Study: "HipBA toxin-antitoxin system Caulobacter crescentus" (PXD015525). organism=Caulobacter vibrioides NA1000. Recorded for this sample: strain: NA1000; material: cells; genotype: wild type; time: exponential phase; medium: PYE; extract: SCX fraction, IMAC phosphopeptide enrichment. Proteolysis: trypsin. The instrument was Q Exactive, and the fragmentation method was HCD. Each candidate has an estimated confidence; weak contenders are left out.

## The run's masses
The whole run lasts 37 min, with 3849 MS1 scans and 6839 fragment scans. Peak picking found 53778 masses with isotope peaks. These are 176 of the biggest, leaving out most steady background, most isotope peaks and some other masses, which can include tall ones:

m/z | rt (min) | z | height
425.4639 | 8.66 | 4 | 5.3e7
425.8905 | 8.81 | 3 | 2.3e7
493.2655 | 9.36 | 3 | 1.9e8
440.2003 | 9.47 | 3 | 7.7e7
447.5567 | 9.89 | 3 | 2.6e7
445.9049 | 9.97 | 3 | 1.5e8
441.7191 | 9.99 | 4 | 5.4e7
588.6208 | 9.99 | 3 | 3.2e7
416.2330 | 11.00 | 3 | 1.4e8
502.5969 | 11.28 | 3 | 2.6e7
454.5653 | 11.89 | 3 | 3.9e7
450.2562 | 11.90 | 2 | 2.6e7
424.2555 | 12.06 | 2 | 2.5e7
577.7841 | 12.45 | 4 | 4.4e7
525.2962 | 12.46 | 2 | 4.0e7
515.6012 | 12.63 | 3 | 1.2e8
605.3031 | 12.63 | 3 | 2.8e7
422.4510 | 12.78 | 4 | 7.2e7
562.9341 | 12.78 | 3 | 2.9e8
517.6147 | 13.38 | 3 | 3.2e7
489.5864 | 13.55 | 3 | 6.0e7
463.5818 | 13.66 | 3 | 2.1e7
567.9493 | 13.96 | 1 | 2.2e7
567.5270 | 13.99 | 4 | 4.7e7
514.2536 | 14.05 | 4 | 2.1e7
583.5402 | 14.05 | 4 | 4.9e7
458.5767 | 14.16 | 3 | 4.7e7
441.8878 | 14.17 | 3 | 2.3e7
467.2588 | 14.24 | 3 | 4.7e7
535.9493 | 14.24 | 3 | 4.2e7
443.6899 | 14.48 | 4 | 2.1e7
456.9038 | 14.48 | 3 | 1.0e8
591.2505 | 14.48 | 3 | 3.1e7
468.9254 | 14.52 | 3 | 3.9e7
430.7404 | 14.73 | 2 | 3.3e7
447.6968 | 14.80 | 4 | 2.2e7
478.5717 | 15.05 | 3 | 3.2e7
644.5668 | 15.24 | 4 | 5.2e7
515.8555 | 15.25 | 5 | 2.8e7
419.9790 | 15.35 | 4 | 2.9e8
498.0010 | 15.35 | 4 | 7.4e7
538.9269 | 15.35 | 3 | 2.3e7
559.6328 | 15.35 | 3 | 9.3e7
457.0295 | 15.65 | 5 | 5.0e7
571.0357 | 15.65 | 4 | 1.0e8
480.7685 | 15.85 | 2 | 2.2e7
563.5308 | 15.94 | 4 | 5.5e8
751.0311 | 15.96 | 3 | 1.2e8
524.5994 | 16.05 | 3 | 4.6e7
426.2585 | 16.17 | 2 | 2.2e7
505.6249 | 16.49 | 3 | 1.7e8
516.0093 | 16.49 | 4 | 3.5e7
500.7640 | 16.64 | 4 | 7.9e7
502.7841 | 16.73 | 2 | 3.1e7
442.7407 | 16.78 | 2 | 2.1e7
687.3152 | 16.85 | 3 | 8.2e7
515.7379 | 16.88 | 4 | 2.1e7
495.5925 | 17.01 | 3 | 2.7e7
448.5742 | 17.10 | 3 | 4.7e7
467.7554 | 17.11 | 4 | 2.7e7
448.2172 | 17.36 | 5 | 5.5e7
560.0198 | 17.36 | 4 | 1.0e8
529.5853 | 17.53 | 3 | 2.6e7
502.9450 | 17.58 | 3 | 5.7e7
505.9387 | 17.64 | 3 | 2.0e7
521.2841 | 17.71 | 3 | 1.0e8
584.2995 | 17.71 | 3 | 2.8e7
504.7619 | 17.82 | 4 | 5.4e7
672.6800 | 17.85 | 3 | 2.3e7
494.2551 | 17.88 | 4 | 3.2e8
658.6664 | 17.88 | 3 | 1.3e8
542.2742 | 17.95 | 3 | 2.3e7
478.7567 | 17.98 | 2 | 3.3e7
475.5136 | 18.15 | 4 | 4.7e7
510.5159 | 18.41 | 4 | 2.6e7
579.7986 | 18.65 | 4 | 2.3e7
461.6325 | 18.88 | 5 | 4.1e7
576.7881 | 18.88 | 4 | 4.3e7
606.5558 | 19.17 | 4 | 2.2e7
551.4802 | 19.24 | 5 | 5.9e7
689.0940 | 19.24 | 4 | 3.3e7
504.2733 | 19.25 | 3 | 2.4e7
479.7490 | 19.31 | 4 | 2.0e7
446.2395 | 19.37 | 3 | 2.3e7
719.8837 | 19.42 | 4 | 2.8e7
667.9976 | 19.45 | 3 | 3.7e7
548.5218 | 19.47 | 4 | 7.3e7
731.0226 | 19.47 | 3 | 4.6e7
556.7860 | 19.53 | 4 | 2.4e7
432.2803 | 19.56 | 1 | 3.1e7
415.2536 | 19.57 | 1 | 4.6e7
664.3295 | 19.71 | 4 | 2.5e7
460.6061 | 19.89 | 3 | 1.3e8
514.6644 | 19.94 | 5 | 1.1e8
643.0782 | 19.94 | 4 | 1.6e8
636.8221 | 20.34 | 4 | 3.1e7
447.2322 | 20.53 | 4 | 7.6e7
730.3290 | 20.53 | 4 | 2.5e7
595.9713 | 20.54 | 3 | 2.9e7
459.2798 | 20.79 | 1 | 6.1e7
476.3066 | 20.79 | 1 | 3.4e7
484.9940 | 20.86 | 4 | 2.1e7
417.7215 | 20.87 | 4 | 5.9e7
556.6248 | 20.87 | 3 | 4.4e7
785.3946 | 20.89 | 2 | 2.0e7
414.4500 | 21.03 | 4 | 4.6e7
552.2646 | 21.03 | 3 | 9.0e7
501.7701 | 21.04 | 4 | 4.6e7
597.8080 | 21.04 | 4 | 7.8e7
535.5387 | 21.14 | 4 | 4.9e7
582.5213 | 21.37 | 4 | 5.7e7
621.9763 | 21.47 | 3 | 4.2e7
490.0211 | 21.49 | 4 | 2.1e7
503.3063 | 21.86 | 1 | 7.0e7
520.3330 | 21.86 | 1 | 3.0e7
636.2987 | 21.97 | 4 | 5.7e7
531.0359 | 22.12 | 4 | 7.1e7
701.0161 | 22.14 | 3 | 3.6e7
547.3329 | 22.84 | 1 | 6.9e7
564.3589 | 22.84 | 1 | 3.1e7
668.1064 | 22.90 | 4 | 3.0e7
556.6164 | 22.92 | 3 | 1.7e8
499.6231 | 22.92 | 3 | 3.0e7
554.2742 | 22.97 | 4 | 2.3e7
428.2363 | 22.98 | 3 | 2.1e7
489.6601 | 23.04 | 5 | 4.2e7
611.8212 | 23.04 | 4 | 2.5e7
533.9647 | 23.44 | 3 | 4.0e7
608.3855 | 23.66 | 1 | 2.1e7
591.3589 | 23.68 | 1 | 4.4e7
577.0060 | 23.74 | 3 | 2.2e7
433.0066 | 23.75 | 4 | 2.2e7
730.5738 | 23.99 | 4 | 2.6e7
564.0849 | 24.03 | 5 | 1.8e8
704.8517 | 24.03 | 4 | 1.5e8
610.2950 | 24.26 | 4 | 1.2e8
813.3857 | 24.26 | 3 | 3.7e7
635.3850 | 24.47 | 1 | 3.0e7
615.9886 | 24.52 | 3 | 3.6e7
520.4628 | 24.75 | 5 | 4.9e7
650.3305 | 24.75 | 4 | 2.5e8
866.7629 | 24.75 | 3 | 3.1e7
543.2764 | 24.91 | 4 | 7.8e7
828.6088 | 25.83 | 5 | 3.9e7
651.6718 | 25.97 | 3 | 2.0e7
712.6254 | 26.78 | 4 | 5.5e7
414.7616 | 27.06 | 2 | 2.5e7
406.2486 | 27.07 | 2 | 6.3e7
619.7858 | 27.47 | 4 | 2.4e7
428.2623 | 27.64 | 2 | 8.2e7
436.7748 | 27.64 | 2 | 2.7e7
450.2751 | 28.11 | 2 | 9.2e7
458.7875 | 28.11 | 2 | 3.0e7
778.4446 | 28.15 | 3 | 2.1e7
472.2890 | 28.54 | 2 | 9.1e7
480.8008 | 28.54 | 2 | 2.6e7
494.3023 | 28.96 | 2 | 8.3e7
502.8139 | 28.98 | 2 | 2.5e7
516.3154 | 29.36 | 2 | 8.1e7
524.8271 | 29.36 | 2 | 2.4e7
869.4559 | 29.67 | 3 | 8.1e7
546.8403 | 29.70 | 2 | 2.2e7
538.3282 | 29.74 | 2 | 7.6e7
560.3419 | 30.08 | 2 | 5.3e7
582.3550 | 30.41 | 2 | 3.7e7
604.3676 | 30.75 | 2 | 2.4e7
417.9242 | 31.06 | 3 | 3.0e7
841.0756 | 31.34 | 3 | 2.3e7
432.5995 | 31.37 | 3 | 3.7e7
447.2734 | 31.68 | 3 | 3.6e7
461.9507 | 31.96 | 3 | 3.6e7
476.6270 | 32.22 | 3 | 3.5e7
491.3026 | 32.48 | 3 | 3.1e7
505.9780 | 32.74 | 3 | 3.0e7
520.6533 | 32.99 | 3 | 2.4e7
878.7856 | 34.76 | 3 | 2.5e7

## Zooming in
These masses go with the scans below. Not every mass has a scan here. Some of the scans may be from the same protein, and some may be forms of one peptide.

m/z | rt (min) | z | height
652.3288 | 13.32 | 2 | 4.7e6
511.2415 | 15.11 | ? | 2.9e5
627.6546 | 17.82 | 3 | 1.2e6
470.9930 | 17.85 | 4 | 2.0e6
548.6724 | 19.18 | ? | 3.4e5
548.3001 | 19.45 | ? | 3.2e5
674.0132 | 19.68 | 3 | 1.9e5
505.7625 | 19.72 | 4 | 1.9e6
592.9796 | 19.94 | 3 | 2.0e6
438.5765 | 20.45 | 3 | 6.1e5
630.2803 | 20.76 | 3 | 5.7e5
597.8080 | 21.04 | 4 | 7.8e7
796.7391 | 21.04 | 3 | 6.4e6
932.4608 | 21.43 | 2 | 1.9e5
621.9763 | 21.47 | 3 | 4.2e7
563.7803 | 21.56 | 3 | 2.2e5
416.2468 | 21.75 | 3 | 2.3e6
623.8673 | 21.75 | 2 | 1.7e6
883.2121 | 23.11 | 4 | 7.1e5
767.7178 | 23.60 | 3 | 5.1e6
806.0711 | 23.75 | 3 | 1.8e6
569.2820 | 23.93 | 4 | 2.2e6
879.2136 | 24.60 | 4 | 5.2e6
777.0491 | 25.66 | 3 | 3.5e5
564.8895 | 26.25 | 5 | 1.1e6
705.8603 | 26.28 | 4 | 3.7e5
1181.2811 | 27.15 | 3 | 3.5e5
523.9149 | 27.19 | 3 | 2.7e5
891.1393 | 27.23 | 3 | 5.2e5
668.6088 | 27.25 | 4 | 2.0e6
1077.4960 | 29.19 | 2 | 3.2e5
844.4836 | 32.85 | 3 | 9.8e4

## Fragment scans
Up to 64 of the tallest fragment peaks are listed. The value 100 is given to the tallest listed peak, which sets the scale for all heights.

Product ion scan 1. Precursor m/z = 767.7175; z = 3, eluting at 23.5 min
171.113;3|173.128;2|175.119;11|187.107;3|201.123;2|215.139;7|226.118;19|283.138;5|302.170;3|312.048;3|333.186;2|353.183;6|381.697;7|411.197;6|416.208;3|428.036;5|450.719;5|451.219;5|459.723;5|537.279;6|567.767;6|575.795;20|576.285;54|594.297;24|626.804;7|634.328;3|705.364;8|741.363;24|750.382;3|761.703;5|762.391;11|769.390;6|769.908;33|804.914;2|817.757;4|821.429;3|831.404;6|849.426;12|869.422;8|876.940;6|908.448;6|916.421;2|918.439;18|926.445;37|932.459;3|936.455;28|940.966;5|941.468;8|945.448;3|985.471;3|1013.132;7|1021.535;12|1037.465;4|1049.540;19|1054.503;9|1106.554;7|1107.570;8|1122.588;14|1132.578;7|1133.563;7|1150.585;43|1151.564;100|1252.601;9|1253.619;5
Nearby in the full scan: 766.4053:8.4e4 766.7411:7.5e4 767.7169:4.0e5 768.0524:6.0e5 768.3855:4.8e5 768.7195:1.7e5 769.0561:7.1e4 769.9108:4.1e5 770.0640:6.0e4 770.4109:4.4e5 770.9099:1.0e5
Matches:
* RGLSYGAGSSLTPQGQFGGFSAR, probability 99%
Fragment annotation: 1151.564 is y11, 576.285 is y11++, 1150.585 is b12, 926.445 is y9, 936.455 is b10, 594.297 is y6, 741.363 is y7, 575.795 is b12++, 1049.540 is b11, 226.118 is int PQ, 918.439 is b10-H2O, 1122.588 is a12, 849.426 is b9, 1021.535 is a11, 762.391 is b8, 175.119 is y1, 1252.601 is y12, 1054.503 is y10, 705.364 is b7, 869.422 is y8, 626.804 is y12++, 1133.563 is b12-NH3, 1132.578 is b12-H2O, 215.139 is int LT, 381.697 is b8++, 567.767 is y11-NH3++, 908.448 is y9-H2O, 831.404 is b9-H2O, 411.197 is int PQGQ, 353.183 is b7++, 537.279 is y5, 761.703 is prec-H2O+++, 459.723 is b10-H2O++, 283.138 is int PQG, 1037.465 is y10-NH3, 302.170 is int SLT, 171.113 is int GL, 634.328 is b6, 821.429 is a9, 416.208 is b9-H2O++, 173.128 is int LS-CO, 201.123 is int LS, 333.186 is y3

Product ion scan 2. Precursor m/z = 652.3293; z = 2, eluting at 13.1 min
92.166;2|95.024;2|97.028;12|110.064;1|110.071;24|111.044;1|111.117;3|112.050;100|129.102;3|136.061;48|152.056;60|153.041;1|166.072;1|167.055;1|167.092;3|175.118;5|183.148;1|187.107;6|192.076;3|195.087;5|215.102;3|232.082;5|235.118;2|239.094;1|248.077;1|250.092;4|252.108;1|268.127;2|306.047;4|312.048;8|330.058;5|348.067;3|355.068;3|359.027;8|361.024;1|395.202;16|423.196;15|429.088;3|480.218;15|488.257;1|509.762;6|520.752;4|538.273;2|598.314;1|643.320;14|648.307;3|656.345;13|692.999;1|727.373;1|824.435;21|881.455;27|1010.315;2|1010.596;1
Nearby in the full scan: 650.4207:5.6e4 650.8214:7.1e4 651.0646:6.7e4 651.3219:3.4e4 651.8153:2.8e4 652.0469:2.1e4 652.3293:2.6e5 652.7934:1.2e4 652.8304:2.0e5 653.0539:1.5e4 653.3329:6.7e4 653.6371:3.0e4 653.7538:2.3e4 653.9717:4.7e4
Matches:
* (fo)-VTGHGPAPAGGGAAR, probability 80%
* VT(fo)GHGPAPAGGGAAR, probability 5%
* something else, probability 15%
Fragment annotation for the first candidate: 881.455 is y11, 110.071 is imm H, 824.435 is y10, 395.202 is a4, 423.196 is b4, 480.218 is b5, 643.320 is prec-H2O++, 656.345 is y8, 509.762 is y12++, 175.118 is y1, 520.752 is b13-H2O++, 648.307 is b7, 538.273 is y13++, 268.127 is b3-H2O, 252.108 is int GHG, 488.257 is y6

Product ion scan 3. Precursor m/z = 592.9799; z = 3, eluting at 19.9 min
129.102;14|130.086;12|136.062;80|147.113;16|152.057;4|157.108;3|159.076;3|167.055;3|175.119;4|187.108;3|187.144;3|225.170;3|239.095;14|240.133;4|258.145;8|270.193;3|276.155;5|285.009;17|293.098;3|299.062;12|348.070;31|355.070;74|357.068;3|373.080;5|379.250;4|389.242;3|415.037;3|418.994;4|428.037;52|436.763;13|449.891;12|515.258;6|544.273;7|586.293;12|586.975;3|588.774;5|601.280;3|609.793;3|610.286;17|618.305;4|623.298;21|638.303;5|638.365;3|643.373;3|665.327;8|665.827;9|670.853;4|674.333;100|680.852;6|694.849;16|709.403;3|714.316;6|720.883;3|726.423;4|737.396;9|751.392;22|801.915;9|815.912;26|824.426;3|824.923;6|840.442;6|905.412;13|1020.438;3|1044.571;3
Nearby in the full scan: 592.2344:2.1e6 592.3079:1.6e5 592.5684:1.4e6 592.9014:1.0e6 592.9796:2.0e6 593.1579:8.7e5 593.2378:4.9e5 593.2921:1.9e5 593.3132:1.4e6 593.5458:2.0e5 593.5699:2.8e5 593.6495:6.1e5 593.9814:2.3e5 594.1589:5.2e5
Matches:
* REASAAFGDDRVLLEK, probability 99%
Fragment annotation: 815.912 is b15++, 751.392 is b14++, 694.849 is b13++, 147.113 is y1, 129.102 is y1-H2O, 436.763 is y7++, 905.412 is b9, 586.293 is b6, 130.086 is y1-NH3, 737.396 is y14-H2O++, 801.915 is y15-H2O++, 258.145 is y2-H2O, 515.258 is b5, 588.774 is b11++, 276.155 is y2, 638.303 is b12++, 379.250 is y6++, 1044.571 is y9, 1020.438 is b10, 586.975 is prec-H2O+++, 389.242 is y3

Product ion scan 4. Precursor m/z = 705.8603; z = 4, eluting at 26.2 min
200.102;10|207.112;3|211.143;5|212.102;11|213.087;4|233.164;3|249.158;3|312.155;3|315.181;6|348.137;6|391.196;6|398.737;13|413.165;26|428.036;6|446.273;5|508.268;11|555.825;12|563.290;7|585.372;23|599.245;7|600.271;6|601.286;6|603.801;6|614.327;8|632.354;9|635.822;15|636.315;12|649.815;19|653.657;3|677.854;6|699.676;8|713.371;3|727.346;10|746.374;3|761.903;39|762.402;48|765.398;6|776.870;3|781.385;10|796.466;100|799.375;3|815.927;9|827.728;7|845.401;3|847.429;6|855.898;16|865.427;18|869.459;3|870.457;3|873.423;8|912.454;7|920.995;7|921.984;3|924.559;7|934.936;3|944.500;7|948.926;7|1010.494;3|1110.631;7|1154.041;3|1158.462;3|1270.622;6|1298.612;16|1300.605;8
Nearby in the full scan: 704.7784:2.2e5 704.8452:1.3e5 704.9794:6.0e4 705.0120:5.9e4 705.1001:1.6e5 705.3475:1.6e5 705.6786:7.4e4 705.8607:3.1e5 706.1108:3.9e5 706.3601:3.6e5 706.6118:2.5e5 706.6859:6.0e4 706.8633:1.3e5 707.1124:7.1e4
Matches:
* SENFLRMCFAVPAEDWKPNPVLTR, probability 90%
Fragment annotation: 796.466 is y7, 762.402 is y13++ isotope, 761.903 is y13++, 413.165 is int PAED, 585.372 is y5, 649.815 is b11++, 855.898 is b15++, 1298.612 is b11, 398.737 is y7++, 555.825 is y9++, 508.268 is y13+++, 212.102 is int PN, 1110.631 is y9, 599.245 is int PAEDW, 924.559 is y8, 948.926 is b16++, 600.271 is b10++, 677.854 is y11++, 315.181 is int WK, 713.371 is y12++

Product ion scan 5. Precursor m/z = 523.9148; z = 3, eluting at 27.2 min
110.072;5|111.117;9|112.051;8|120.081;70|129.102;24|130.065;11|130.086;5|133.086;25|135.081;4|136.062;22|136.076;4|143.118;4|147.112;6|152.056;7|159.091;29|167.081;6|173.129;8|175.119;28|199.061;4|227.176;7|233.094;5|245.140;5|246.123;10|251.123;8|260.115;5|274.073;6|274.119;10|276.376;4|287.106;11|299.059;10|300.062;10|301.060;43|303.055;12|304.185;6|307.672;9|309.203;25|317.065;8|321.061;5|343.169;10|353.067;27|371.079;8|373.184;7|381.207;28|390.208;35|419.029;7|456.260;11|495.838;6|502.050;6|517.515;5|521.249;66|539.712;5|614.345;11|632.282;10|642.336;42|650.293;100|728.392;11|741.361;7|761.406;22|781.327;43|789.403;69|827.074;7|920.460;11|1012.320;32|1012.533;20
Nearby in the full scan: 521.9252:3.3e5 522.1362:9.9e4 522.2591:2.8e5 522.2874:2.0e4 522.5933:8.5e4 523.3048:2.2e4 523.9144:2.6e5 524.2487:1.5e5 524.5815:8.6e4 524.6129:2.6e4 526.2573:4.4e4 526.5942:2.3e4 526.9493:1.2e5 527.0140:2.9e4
Matches:
* ADRIWFMEMNTR, probability 99%
Fragment annotation: 650.293 is y5, 120.081 is imm F, 789.403 is b6, 521.249 is y4, 781.327 is y6, 642.336 is b5, 390.208 is y3, 159.091 is imm W, 175.119 is y1, 761.406 is a6, 456.260 is b4, 920.460 is b7, 343.169 is b3, 632.282 is y5-H2O, 373.184 is y3-NH3

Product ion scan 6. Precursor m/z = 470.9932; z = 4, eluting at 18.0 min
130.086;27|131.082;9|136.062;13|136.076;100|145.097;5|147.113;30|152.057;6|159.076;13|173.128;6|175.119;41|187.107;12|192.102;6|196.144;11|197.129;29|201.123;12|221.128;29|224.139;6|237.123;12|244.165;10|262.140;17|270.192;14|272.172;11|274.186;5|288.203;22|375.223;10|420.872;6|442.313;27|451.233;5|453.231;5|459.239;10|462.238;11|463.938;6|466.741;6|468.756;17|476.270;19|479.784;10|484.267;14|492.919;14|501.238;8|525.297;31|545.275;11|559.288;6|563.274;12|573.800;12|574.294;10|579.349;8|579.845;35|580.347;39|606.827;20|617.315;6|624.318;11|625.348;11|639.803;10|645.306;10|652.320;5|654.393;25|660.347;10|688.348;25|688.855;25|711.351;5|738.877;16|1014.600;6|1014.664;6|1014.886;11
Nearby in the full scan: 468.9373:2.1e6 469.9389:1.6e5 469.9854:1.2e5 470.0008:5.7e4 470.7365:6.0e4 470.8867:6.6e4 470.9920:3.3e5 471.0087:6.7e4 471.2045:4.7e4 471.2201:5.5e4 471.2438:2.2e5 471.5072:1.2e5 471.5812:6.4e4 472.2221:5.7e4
Matches:
* QLYTGATHRDYVTLDK, probability 99%
Fragment annotation: 136.076 is imm Y, 147.113 is y1, 130.086 is y1-NH3, 688.855 is y12++ isotope, 688.348 is y12++, 476.270 is y4, 262.140 is y2, 738.877 is y13++, 492.919 is y13+++, 563.274 is b5, 573.800 is y9++, 545.275 is b5-H2O, 624.318 is y10++, 459.239 is y12+++, 645.306 is b11-NH3++, 375.223 is y3, 224.139 is b2-H2O, 466.741 is prec-NH3++++

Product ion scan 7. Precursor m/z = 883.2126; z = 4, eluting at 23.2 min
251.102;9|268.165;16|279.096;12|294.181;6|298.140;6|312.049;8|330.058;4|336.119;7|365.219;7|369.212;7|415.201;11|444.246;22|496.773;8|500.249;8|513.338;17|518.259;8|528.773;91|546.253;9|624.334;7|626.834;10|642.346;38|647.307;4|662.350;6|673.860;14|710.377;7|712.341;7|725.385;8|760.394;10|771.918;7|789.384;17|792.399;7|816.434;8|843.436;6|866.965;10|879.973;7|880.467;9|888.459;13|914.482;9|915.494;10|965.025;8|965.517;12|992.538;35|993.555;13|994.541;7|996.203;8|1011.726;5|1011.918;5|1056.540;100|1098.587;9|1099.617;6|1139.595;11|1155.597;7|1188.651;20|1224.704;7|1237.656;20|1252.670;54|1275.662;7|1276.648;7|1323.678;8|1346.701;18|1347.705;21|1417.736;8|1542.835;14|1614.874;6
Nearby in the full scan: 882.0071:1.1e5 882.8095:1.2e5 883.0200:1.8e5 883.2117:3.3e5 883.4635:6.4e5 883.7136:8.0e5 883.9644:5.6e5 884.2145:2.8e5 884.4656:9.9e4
Matches:
* YDGPITTLAPEAEREKPPAVAAPVPAVM(ox)PTPAEK, probability 90%
Fragment annotation: 1056.540 is y10, 528.773 is y10++, 1252.670 is y12, 642.346 is y6, 992.538 is y10-CH4SO, 444.246 is y4, 1237.656 is b24++, 789.384 is y7, 268.165 is int GPI, 888.459 is y8, 279.096 is b2, 1139.595 is b22++, 415.201 is int PAVM(ox), 626.834 is y12++, 546.253 is b5, 251.102 is a2, 880.467 is y18++ isotope, 914.482 is b27+++, 496.773 is y10-CH4SO++, 725.385 is y7-CH4SO, 1323.678 is y13, 518.259 is a5, 792.399 is b23+++, 336.119 is b3, 879.973 is y18++, 624.334 is y6-H2O, 369.212 is int GPIT, 1155.597 is y11, 365.219 is int PPAV, 294.181 is int PVP, 662.350 is y13++, 298.140 is int APE, 843.436 is b8-H2O, 647.307 is b6

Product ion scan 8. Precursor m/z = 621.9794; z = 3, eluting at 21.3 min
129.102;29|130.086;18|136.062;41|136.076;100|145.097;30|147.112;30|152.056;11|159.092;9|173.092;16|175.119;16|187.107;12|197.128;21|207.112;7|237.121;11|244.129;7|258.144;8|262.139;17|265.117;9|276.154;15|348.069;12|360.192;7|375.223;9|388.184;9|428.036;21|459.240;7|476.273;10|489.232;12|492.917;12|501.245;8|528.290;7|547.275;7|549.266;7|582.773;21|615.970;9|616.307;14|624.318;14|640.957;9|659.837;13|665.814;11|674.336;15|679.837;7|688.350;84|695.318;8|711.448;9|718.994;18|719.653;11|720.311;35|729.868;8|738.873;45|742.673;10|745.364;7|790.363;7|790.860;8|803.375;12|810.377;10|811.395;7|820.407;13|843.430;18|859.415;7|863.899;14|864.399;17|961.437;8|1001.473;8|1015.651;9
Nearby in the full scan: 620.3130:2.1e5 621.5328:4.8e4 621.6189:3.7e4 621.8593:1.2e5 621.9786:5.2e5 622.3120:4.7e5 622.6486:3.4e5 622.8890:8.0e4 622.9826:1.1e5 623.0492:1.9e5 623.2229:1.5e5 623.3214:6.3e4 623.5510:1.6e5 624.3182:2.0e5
Against scan 6, the neutral mass is about 17.03 Da lighter. The peaks in common include scan 6's y1, y2, y3, y4, y10++, y12++, y13++ and y13+++.
Matches:
* (pyro)-QLYTGATHRDYVTLDK, probability 99%
Fragment annotation: 136.076 is imm Y, 688.350 is y12++, 738.873 is y13++, 147.112 is y1, 145.097 is int AT-CO, 129.102 is y1-H2O, 197.128 is a2, 130.086 is y1-NH3, 262.139 is y2, 173.092 is int AT, 616.307 is prec-NH3+++, 624.318 is y10++, 659.837 is y11++, 820.407 is y14++, 492.917 is y13+++, 489.232 is b4, 237.121 is int YT-CO, 476.273 is y4, 615.970 is prec-H2O+++, 375.223 is y3, 265.117 is int YT, 388.184 is b3, 729.868 is y13-H2O++, 547.275 is y14+++, 811.395 is y14-H2O++, 207.112 is b2-H2O, 679.837 is y12-NH3++, 859.415 is b15++, 244.129 is y2-H2O, 459.240 is y4-NH3, 745.364 is b13++, 360.192 is a3

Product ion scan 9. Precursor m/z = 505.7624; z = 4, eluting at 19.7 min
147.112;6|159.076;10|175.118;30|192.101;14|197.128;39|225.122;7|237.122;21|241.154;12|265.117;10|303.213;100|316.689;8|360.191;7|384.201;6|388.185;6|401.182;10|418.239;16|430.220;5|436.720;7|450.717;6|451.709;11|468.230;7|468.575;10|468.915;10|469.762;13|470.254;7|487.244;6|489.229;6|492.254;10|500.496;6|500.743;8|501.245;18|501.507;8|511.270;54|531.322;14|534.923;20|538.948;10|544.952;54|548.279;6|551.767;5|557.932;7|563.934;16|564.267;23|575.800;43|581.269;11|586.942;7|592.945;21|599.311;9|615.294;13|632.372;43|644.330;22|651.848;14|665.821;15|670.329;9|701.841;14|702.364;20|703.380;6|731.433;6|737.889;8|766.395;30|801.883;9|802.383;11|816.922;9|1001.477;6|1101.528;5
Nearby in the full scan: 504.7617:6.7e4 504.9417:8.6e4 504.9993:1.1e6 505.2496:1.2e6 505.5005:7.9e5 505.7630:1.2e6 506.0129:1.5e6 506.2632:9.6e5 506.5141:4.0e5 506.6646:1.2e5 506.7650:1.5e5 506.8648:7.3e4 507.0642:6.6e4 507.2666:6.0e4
Relative to scan 8, this peptide measures about 156.10 Da heavier. Shared peaks include scan 8's b3 and b4. Moved by the same mass, divided by the ion's charge: scan 8's y1 to 303.213 (y2 here), y2 to 418.239 (y3 here), y3 to 531.322 (y4 here), y4 to 632.372 (y5 here), y10++ to 702.364 (y11++ here).
Matches:
* (pyro)-QLYTGATHRDYVTLDKR, probability 99%
Fragment annotation: 303.213 is y2, 544.952 is y14+++, 511.270 is y13+++, 632.372 is y5, 197.128 is a2, 175.118 is y1, 766.395 is y13++, 237.122 is int YT-CO, 702.364 is y11++, 418.239 is y3, 651.848 is y10++, 531.322 is y4, 159.076 is int TG, 265.117 is int YT, 816.922 is y14++, 599.311 is y15+++, 316.689 is y5++, 737.889 is y12++, 501.507 is prec-NH3++++, 225.122 is b2, 360.191 is a3, 388.185 is b3, 731.433 is y6, 489.229 is b4

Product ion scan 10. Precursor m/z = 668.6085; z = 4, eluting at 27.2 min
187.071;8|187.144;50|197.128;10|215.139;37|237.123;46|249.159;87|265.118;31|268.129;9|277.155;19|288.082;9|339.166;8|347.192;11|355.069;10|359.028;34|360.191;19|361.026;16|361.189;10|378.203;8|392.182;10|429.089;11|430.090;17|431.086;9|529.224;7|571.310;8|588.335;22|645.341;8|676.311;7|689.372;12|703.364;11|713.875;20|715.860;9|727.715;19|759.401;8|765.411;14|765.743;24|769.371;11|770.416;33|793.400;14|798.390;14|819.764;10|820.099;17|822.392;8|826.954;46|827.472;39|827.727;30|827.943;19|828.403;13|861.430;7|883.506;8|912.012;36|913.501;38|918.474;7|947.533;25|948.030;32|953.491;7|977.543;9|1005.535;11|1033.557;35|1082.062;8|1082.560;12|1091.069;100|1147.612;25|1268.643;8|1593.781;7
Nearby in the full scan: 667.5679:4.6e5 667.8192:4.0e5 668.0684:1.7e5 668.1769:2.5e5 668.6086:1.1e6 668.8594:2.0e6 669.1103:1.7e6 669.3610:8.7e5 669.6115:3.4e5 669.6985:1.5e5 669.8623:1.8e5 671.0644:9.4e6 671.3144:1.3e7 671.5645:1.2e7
Matches:
* ITYIDGDAGILLHRGYPIDQLAEK, probability 99%
Fragment annotation: 1091.069 is y20++, 249.159 is int YI-CO, 187.144 is a2, 826.954 is y14++, 237.123 is int TY-CO, 913.501 is y8, 215.139 is b2, 912.012 is y16++, 1033.557 is y19++, 770.416 is y13++, 948.030 is y17++ isotope, 265.118 is int TY, 947.533 is y17++, 1147.612 is y21++, 765.743 is y21+++ isotope, 588.335 is y5, 713.875 is y12++, 360.191 is b3-H2O, 727.715 is y20+++, 277.155 is int YI, 820.099 is y22+++ isotope, 765.411 is y21+++, 1082.560 is y20-NH3++, 689.372 is y19+++, 347.192 is y3, 703.364 is y6, 392.182 is int YID, 197.128 is b2-H2O, 819.764 is y22+++, 288.082 is int DGD, 378.203 is b3, 883.506 is y15++, 645.341 is y11++, 571.310 is y5-NH3, 1082.062 is y20-H2O++, 187.071 is int DA

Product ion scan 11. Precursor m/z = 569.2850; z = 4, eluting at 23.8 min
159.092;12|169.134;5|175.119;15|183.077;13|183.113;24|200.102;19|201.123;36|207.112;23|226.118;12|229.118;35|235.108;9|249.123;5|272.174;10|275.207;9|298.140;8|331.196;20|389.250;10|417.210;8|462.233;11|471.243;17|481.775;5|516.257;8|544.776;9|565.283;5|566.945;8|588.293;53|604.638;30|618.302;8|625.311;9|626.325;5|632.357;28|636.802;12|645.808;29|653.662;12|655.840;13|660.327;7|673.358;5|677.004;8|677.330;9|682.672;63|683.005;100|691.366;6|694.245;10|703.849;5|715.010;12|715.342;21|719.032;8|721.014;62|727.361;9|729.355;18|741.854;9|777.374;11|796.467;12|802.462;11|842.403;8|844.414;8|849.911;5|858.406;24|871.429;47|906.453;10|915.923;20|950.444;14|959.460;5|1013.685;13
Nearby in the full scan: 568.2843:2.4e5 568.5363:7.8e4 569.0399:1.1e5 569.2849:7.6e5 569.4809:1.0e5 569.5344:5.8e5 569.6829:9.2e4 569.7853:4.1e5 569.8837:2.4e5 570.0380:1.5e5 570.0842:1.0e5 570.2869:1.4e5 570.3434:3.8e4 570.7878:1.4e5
Matches:
* LDSFLEAEARRDPWEGAPSK, probability 90%
Fragment annotation: 683.005 is y18+++ isotope, 682.672 is y18+++, 721.014 is y19+++, 588.293 is y6, 871.429 is y8, 201.123 is a2, 229.118 is b2, 604.638 is y16+++, 331.196 is y3, 226.118 is int GAP, 159.092 is imm W, 653.662 is y17+++, 906.453 is y16++, 298.140 is b3-H2O, 566.945 is y15+++, 849.911 is y15++

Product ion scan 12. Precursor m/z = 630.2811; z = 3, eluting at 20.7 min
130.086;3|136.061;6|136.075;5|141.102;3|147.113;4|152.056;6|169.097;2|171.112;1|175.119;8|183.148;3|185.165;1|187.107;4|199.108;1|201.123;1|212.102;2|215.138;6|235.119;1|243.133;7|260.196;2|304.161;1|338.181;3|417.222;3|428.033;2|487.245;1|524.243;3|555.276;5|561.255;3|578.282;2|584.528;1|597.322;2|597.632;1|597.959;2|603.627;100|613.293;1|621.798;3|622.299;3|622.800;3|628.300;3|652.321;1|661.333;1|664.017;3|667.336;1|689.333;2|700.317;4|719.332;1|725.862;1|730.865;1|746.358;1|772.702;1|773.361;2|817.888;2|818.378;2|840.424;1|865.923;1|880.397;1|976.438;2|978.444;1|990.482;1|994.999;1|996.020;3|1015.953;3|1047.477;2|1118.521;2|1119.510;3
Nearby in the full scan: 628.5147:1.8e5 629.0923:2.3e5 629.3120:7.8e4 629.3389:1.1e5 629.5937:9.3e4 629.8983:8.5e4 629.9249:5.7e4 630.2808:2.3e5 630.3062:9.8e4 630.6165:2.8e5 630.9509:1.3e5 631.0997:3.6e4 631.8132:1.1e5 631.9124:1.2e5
Matches:
* VERAEDFEAALGS(ph)CRR, probability 45%
* something else, probability 55%
Fragment annotation: 175.119 is y1, 700.317 is b6, 524.243 is b9++, 976.438 is b8, 1047.477 is b9, 1118.521 is b10, 201.123 is a2, 597.632 is prec-H3PO4+++

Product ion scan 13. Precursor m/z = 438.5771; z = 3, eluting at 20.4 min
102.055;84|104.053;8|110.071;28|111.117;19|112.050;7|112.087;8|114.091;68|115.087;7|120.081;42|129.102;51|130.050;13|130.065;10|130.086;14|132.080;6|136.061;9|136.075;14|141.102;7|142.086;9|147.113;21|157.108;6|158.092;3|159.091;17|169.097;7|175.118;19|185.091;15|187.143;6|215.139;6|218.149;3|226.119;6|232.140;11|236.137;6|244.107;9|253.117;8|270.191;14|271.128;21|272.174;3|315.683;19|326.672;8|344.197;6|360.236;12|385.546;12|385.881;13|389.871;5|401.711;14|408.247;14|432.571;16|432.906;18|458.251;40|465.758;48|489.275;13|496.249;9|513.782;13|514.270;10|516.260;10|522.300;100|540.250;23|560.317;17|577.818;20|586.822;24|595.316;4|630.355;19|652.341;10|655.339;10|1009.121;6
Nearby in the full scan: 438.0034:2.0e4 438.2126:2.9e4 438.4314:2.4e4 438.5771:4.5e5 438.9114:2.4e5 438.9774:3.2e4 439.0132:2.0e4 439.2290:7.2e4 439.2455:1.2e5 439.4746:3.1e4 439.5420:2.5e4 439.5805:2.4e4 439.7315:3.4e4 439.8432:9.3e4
Matches:
* (fo)-IELDRVAEGRK, probability 85%
* something else, probability 15%
Fragment annotation: 522.300 is y9++, 102.055 is imm E, 114.091 is a1, 129.102 is y1-H2O, 465.758 is y8++, 586.822 is y10++, 147.113 is y1, 271.128 is b2, 577.818 is y10-H2O++, 432.906 is prec-H2O+++ isotope, 560.317 is y5, 432.571 is prec-H2O+++, 130.086 is y1-NH3, 408.247 is y7++, 489.275 is y4, 513.782 is y9-NH3++, 360.236 is y3, 655.339 is b5, 142.086 is b1, 253.117 is b2-H2O, 112.087 is imm R-NH3, 236.137 is y4-H2O++

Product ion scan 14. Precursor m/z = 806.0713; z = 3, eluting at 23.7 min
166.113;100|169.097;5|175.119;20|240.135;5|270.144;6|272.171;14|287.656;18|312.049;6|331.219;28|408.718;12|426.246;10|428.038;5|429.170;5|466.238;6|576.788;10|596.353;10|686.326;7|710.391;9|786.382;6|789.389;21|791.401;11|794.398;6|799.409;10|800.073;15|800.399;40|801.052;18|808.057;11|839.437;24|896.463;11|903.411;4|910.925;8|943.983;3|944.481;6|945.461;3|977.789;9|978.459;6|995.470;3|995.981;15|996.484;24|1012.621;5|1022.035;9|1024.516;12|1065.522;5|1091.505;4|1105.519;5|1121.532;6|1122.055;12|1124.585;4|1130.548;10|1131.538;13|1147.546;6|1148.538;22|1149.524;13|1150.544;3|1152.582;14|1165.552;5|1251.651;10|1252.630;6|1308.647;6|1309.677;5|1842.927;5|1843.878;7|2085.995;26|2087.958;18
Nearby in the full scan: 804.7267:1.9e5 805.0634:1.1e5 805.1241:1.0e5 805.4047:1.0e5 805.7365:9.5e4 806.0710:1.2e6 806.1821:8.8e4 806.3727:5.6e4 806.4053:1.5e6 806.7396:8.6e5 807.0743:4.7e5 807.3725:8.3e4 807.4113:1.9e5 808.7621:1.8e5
Matches:
* (fo)-AGLRGLNEGQQVGYELEQDRR, probability 80%
* something else, probability 20%
Fragment annotation: 166.113 is y2++, 800.399 is prec-NH3+++, 331.219 is y2, 2085.995 is b19, 996.484 is y17++ isotope, 839.437 is b8, 1148.538 is y9-NH3, 789.389 is y13++, 175.119 is y1, 287.656 is y4++, 800.073 is prec-H2O+++, 995.981 is y17++, 1152.582 is b11, 1024.516 is b10, 408.718 is y6++, 1122.055 is y19-NH3++, 896.463 is b9, 576.788 is b11++, 596.353 is b6, 799.409 is y6-NH3, 1251.651 is b12, 426.246 is b4, 710.391 is b7, 910.925 is y15++, 686.326 is y5-NH3, 1121.532 is b20++, 270.144 is b3, 1147.546 is y9-H2O, 466.238 is b5-NH3, 1308.647 is b13, 1165.552 is y9, 1842.927 is b17, 1065.522 is y18-NH3++, 429.170 is int NEGQ, 1091.505 is y8-NH3, 1124.585 is a11, 945.461 is y7

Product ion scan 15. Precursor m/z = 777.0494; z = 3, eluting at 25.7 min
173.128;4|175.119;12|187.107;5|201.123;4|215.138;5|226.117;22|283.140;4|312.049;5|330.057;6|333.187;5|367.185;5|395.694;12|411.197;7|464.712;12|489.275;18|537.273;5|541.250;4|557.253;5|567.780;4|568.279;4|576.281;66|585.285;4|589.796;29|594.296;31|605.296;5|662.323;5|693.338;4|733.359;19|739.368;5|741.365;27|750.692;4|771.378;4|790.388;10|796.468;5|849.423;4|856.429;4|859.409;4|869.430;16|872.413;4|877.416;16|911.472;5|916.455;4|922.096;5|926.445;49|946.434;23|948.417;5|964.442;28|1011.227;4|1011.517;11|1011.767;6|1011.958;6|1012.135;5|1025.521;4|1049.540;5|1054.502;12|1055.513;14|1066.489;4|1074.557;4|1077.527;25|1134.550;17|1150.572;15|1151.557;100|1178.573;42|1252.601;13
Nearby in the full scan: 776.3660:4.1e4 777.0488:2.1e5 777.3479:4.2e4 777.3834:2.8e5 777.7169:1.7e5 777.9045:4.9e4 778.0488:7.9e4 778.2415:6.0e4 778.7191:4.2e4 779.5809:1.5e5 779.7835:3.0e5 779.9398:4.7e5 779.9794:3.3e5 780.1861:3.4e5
Compared with scan 1, the neutral mass is about 28.00 Da heavier. The peaks in common include scan 1's y6, y7, y8, y9, y10, y11, y11++ and y12. Moved by the same mass, divided by the ion's charge: that scan's b6 to 662.323, b7 to 733.359, b7++ to 367.185, b8 to 790.388, b8++ to 395.694.
Matches:
* (fo)-RGLSYGAGSSLTPQGQFGGFSAR, probability 80%
* something else, probability 20%
Fragment annotation: 1151.557 is y11, 576.281 is y11++, 926.445 is y9, 1178.573 is b12, 594.296 is y6, 589.796 is b12++, 964.442 is b10, 741.365 is y7, 1077.527 is b11, 946.434 is b10-H2O, 226.117 is int PQ, 733.359 is b7, 877.416 is b9, 869.430 is y8, 1055.513 is y10 isotope, 1252.601 is y12, 175.119 is y1, 1054.502 is y10, 395.694 is b8++, 790.388 is b8, 411.197 is int PQGQ, 367.185 is b7++, 605.296 is b5, 662.323 is b6, 333.187 is y3, 537.273 is y5, 1049.540 is a11, 215.138 is int LT, 283.140 is int PQG, 693.338 is b14-H2O++, 173.128 is int LS-CO, 771.378 is prec-NH3+++, 859.409 is b9-H2O, 201.123 is int LS, 849.423 is a9

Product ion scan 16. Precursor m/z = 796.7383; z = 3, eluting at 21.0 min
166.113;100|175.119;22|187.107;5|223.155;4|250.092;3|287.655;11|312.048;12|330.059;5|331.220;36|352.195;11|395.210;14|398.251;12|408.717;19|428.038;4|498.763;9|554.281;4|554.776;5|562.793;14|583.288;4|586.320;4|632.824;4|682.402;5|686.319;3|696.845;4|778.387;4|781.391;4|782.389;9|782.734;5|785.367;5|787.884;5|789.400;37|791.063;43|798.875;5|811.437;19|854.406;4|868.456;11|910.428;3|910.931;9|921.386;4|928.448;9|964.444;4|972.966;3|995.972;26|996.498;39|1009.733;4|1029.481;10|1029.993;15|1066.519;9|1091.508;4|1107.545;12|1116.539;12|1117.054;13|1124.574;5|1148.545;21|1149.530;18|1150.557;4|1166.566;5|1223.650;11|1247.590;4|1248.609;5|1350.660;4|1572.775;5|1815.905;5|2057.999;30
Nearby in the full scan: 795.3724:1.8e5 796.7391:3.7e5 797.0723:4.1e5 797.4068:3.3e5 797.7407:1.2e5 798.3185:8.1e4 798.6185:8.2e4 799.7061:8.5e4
Matches:
* AGLRGLNEGQQVGYELEQDRR, probability 99%
Fragment annotation: 166.113 is y2++, 791.063 is prec-NH3+++, 789.400 is y13++, 331.220 is y2, 2057.999 is b19, 995.972 is y17++, 175.119 is y1, 1148.545 is y9-NH3, 811.437 is b8, 408.717 is y6++, 562.793 is b11++, 398.251 is b4, 1107.545 is b20++, 287.655 is y4++, 868.456 is b9, 1223.650 is b12, 1029.481 is b19++, 498.763 is b10++, 928.448 is y7-NH3, 910.931 is y15++, 1572.775 is b15, 554.776 is y8++, 682.402 is b7, 1124.574 is b11, 1247.590 is y10-NH3, 1091.508 is y8-NH3, 778.387 is b15-NH3++, 554.281 is b11-NH3++, 1150.557 is y20-NH3++, 632.824 is y10++, 696.845 is y11++, 583.288 is y9++, 686.319 is y5-NH3

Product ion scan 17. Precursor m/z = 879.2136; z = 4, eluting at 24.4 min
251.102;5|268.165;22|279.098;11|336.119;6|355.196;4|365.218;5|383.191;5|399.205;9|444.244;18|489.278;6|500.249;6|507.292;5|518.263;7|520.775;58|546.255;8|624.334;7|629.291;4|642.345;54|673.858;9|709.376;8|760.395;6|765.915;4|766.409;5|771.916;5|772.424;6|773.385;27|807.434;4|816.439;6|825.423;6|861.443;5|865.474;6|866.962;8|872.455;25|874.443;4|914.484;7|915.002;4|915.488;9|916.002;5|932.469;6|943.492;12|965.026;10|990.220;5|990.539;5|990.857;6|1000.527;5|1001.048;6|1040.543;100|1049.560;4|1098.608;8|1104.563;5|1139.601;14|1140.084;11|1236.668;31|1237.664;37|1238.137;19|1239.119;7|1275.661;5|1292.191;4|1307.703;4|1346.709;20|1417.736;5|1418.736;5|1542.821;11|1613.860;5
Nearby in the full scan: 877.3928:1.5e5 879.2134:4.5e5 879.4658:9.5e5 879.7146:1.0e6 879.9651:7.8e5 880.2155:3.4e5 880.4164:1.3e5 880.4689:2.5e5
Relative to scan 7, this peptide measures about 16.00 Da lighter. The peaks in common include scan 7's b2, b3, b5, b27+++, y4 and y6. Shifted by that mass, divided by the ion's charge: that scan's y7 to 773.385, y8 to 872.455, y10 to 1040.543, y10++ to 520.775, y12 to 1236.668.
Matches:
* YDGPITTLAPEAEREKPPAVAAPVPAVMPTPAEK, probability 90%
Fragment annotation: 1040.543 is y10, 520.775 is y10++, 642.345 is y6, 1237.664 is y12 isotope, 1236.668 is y12, 773.385 is y7, 872.455 is y8, 268.165 is int GPI, 444.244 is y4, 943.492 is y9, 279.098 is b2, 399.205 is int PAVM, 546.255 is b5, 914.484 is b27+++, 624.334 is y6-H2O, 518.263 is a5, 336.119 is b3, 932.469 is b9, 365.218 is int PPAV, 251.102 is a2, 766.409 is y16-NH3++, 507.292 is int PPAVAA, 383.191 is int DGPI, 765.915 is y16-H2O++, 355.196 is int EKP, 629.291 is b6-H2O, 1307.703 is y13

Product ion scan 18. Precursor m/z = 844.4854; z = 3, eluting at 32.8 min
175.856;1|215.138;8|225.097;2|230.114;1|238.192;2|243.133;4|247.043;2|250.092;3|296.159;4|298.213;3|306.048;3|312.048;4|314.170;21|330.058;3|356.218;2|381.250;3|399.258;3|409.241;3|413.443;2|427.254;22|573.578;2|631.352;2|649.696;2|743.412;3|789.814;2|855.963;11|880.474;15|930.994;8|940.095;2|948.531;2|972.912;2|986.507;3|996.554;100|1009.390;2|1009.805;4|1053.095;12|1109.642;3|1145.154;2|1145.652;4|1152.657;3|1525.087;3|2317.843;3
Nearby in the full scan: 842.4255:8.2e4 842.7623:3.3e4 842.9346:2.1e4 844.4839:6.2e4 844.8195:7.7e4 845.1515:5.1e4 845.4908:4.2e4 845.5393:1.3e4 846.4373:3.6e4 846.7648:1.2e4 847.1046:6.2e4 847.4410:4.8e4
Matches:
* EIALLPALPEAARPAFAGIAGVVER, probability 60%
* something else, probability 40%
Fragment annotation: 996.554 is y20++, 427.254 is b4, 314.170 is b3, 1053.095 is y21++, 855.963 is y17++, 215.138 is a2, 243.133 is b2, 296.159 is b3-H2O, 1145.652 is y23++ isotope, 409.241 is b4-H2O, 399.258 is a4, 298.213 is int IAL, 1109.642 is y22++, 1145.154 is y23++

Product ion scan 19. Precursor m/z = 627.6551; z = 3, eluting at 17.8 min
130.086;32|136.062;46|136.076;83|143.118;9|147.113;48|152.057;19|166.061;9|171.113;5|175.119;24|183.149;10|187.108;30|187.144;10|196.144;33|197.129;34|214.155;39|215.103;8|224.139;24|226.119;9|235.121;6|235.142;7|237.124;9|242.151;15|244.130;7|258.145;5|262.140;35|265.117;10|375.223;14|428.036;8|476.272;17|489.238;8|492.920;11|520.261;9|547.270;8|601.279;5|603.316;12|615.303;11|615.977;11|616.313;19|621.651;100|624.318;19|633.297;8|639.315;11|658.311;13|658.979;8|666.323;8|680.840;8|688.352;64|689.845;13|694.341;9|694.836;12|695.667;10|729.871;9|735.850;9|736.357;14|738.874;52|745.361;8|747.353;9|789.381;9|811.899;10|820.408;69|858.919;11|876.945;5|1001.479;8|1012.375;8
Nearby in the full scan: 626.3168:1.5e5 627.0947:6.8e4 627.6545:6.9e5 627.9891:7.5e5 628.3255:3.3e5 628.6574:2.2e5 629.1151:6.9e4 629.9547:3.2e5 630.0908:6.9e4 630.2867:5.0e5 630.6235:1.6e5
Same neutral mass as scan 6, in a different charge state and at about the same time. Shared peaks include scan 6's y1, y2, y3, y4, y10++, y12++, y13++ and y13+++.
Matches:
* QLYTGATHRDYVTLDK, probability 99%
Fragment annotation: 621.651 is prec-H2O+++, 136.076 is imm Y, 820.408 is y14++, 688.352 is y12++, 738.874 is y13++, 147.113 is y1, 214.155 is a2, 262.140 is y2, 130.086 is y1-NH3, 224.139 is b2-H2O, 624.318 is y10++, 616.313 is b6-H2O, 476.272 is y4, 242.151 is b2, 375.223 is y3, 694.836 is b12-NH3++, 858.919 is b15-H2O++, 492.920 is y13+++, 811.899 is y14-NH3++, 265.117 is int YT, 694.341 is b12-H2O++, 729.871 is y13-H2O++, 237.124 is int YT-CO, 745.361 is b13-NH3++, 489.238 is b4-NH3, 547.270 is y14+++, 244.130 is y2-H2O, 876.945 is y15++

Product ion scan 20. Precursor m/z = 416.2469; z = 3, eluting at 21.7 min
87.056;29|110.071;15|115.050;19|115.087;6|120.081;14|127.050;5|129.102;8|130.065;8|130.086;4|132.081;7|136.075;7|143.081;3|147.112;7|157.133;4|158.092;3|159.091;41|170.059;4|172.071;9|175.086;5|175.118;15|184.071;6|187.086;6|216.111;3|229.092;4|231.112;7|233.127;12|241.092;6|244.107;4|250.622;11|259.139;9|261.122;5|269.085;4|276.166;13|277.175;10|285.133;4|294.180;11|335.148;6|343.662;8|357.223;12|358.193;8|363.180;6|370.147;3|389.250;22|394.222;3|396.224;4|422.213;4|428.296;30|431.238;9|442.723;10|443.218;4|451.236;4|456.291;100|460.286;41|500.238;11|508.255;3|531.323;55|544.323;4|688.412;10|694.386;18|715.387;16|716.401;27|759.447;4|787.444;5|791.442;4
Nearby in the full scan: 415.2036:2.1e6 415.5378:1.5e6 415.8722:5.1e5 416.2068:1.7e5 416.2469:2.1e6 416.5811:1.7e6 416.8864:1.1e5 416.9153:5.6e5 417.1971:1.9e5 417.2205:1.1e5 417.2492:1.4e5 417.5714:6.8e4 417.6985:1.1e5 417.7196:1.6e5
Matches:
* RLSVPYAALTR, probability 99%
Fragment annotation: 456.291 is b4, 531.323 is y5, 460.286 is y4, 428.296 is a4, 716.401 is b6, 389.250 is y3, 694.386 is y6, 175.118 is y1, 276.166 is y2, 357.223 is b3, 233.127 is int PY-CO, 277.175 is b5++, 688.412 is a6, 259.139 is y2-NH3, 136.075 is imm Y, 115.087 is int AA-CO, 787.444 is b7, 261.122 is int PY, 396.224 is y7++, 791.442 is y7, 759.447 is a7, 394.222 is b7++, 158.092 is y1-NH3, 143.081 is int AA

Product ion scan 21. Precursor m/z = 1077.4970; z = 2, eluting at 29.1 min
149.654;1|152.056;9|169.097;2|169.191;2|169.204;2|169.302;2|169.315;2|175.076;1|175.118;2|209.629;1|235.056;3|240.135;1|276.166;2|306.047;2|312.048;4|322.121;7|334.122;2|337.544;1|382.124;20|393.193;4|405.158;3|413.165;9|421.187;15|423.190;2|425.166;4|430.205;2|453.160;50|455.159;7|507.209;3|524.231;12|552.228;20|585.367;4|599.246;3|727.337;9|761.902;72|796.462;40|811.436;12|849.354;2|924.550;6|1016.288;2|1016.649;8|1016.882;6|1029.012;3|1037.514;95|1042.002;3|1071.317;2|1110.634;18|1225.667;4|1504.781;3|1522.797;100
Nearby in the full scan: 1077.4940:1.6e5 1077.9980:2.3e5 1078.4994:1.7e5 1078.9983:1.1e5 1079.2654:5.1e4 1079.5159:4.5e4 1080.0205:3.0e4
Matches:
* MCFAVPAEDWKPNPVLT(ph)R, probability 65%
* something else, probability 35%
Fragment annotation: 453.160 is b4, 382.124 is b3, 552.228 is b5, 524.231 is a5, 425.166 is a4, 235.056 is b2, 1504.781 is y13-H3PO4, 849.354 is b8, 175.118 is y1

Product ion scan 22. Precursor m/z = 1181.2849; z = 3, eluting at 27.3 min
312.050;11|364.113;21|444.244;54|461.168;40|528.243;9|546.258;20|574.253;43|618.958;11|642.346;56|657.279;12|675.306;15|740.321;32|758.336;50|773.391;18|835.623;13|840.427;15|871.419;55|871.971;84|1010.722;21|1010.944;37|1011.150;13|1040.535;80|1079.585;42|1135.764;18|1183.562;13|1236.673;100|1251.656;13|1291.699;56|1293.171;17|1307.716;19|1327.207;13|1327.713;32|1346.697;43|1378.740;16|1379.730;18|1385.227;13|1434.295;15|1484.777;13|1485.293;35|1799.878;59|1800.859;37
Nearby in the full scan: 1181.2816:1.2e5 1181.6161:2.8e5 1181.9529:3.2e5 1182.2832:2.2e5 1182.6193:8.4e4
Matches:
* (fo)-YDGPITTLAPEAEREKPPAVAAPVPAVMPTPAEK, probability 40%
* something else, probability 60%
Fragment annotation: 1236.673 is y12, 871.971 is y18++, 1040.535 is y10, 1799.878 is b16, 1291.699 is y25++, 642.346 is y6, 871.419 is b8-H2O, 444.244 is y4, 758.336 is b7-H2O, 574.253 is b5, 461.168 is b4, 1327.713 is y26++ isotope, 364.113 is b3, 546.258 is a5, 1307.716 is y13, 773.391 is y7, 1378.740 is y14, 1434.295 is y28++, 675.306 is b6, 1251.656 is b24++, 1327.207 is y26++, 1484.777 is y29++, 1385.227 is b27++, 657.279 is b6-H2O

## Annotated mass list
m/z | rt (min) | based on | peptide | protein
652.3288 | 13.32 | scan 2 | (fo)-VTGHGPAPAGGGAAR (site uncertain) | cspC
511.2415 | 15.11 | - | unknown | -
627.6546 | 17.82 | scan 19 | QLYTGATHRDYVTLDK | Citrate synthase (A0A0H3C985)
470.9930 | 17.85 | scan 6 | QLYTGATHRDYVTLDK | Citrate synthase (A0A0H3C985)
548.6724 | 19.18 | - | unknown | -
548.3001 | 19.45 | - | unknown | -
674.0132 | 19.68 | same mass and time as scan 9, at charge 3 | (pyro)-QLYTGATHRDYVTLDKR | Citrate synthase (A0A0H3C985)
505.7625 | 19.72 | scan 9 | (pyro)-QLYTGATHRDYVTLDKR | Citrate synthase (A0A0H3C985)
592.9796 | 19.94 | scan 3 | REASAAFGDDRVLLEK | Methylcrotonyl-CoA carboxylase biotin-containing subunit (A0A0H3C9X8)
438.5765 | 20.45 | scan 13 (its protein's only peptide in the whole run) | (fo)-IELDRVAEGRK | rimP (rests on one peptide)
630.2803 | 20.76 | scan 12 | VERAEDFEAALGS(ph)CRR (only a guess) | Methylcrotonyl-CoA carboxylase biotin-containing subunit (A0A0H3C9X8), if the peptide is right
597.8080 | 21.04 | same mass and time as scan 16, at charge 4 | AGLRGLNEGQQVGYELEQDRR | cspC
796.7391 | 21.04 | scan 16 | AGLRGLNEGQQVGYELEQDRR | cspC
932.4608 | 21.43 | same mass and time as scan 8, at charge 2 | (pyro)-QLYTGATHRDYVTLDK | Citrate synthase (A0A0H3C985)
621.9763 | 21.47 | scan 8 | (pyro)-QLYTGATHRDYVTLDK | Citrate synthase (A0A0H3C985)
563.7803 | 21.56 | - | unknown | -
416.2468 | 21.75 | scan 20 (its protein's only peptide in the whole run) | RLSVPYAALTR | sspB (rests on one peptide)
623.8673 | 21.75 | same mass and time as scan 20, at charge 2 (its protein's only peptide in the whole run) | RLSVPYAALTR | sspB (rests on one peptide)
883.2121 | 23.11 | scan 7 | YDGPITTLAPEAEREKPPAVAAPVPAVM(ox)PTPAEK | Peptidase, M16 family (A0A0H3CC94)
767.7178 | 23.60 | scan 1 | RGLSYGAGSSLTPQGQFGGFSAR | Peptidase, M16 family (A0A0H3CC94)
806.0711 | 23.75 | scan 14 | (fo)-AGLRGLNEGQQVGYELEQDRR (uncertain) | cspC, if the peptide is right
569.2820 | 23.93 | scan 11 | LDSFLEAEARRDPWEGAPSK | Methylcrotonyl-CoA carboxylase biotin-containing subunit (A0A0H3C9X8)
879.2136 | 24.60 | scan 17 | YDGPITTLAPEAEREKPPAVAAPVPAVMPTPAEK | Peptidase, M16 family (A0A0H3CC94)
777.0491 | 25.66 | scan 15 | (fo)-RGLSYGAGSSLTPQGQFGGFSAR (uncertain) | Peptidase, M16 family (A0A0H3CC94), if the peptide is right
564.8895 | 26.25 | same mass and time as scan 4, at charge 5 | SENFLRMCFAVPAEDWKPNPVLTR | Citrate synthase (A0A0H3C985)
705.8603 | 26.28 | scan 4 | SENFLRMCFAVPAEDWKPNPVLTR | Citrate synthase (A0A0H3C985)
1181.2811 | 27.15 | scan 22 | (fo)-YDGPITTLAPEAEREKPPAVAAPVPAVMPTPAEK (only a guess) | Peptidase, M16 family (A0A0H3CC94), if the peptide is right
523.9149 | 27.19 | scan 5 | ADRIWFMEMNTR | Methylcrotonyl-CoA carboxylase biotin-containing subunit (A0A0H3C9X8)
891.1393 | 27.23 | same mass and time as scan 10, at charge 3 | ITYIDGDAGILLHRGYPIDQLAEK | Citrate synthase (A0A0H3C985)
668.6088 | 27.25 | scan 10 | ITYIDGDAGILLHRGYPIDQLAEK | Citrate synthase (A0A0H3C985)
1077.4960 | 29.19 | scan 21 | MCFAVPAEDWKPNPVLT(ph)R (uncertain) | Citrate synthase (A0A0H3C985), if the peptide is right
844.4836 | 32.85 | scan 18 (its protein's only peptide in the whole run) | EIALLPALPEAARPAFAGIAGVVER (uncertain) | Protein-glutamine gamma-glutamyltransferase-like C-terminal domain-containing protein (A0A0H3IA71), if the peptide is right (rests on one peptide)

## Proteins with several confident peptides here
- Scans 1, 7 and 17: 2 peptides of Peptidase, M16 family (CCNA_03699, A0A0H3CC94). These scans cover residues 479-512 and 789-811 of its 948 residues. Scans 15 and 22 may belong here too.
- Scans 2 and 16: 2 peptides of Cold shock protein (cspC, D9HP82). These scans cover residues 68-82 and 144-164 of its 176 residues. Scan 14 may belong here too.
- Scans 3, 5 and 11: 3 peptides of Methylcrotonyl-CoA carboxylase biotin-containing subunit (CCNA_02250, A0A0H3C9X8). These scans cover residues 186-201, 286-297 and 470-489 of its 654 residues. Scan 12 may belong here too.
- Scans 4, 6, 8, 9, 10 and 19: 4 peptides of Citrate synthase (CCNA_01983, A0A0H3C985). These scans cover residues 56-79, 194-217 and 410-426 of its 426 residues. Scan 21 may belong here too.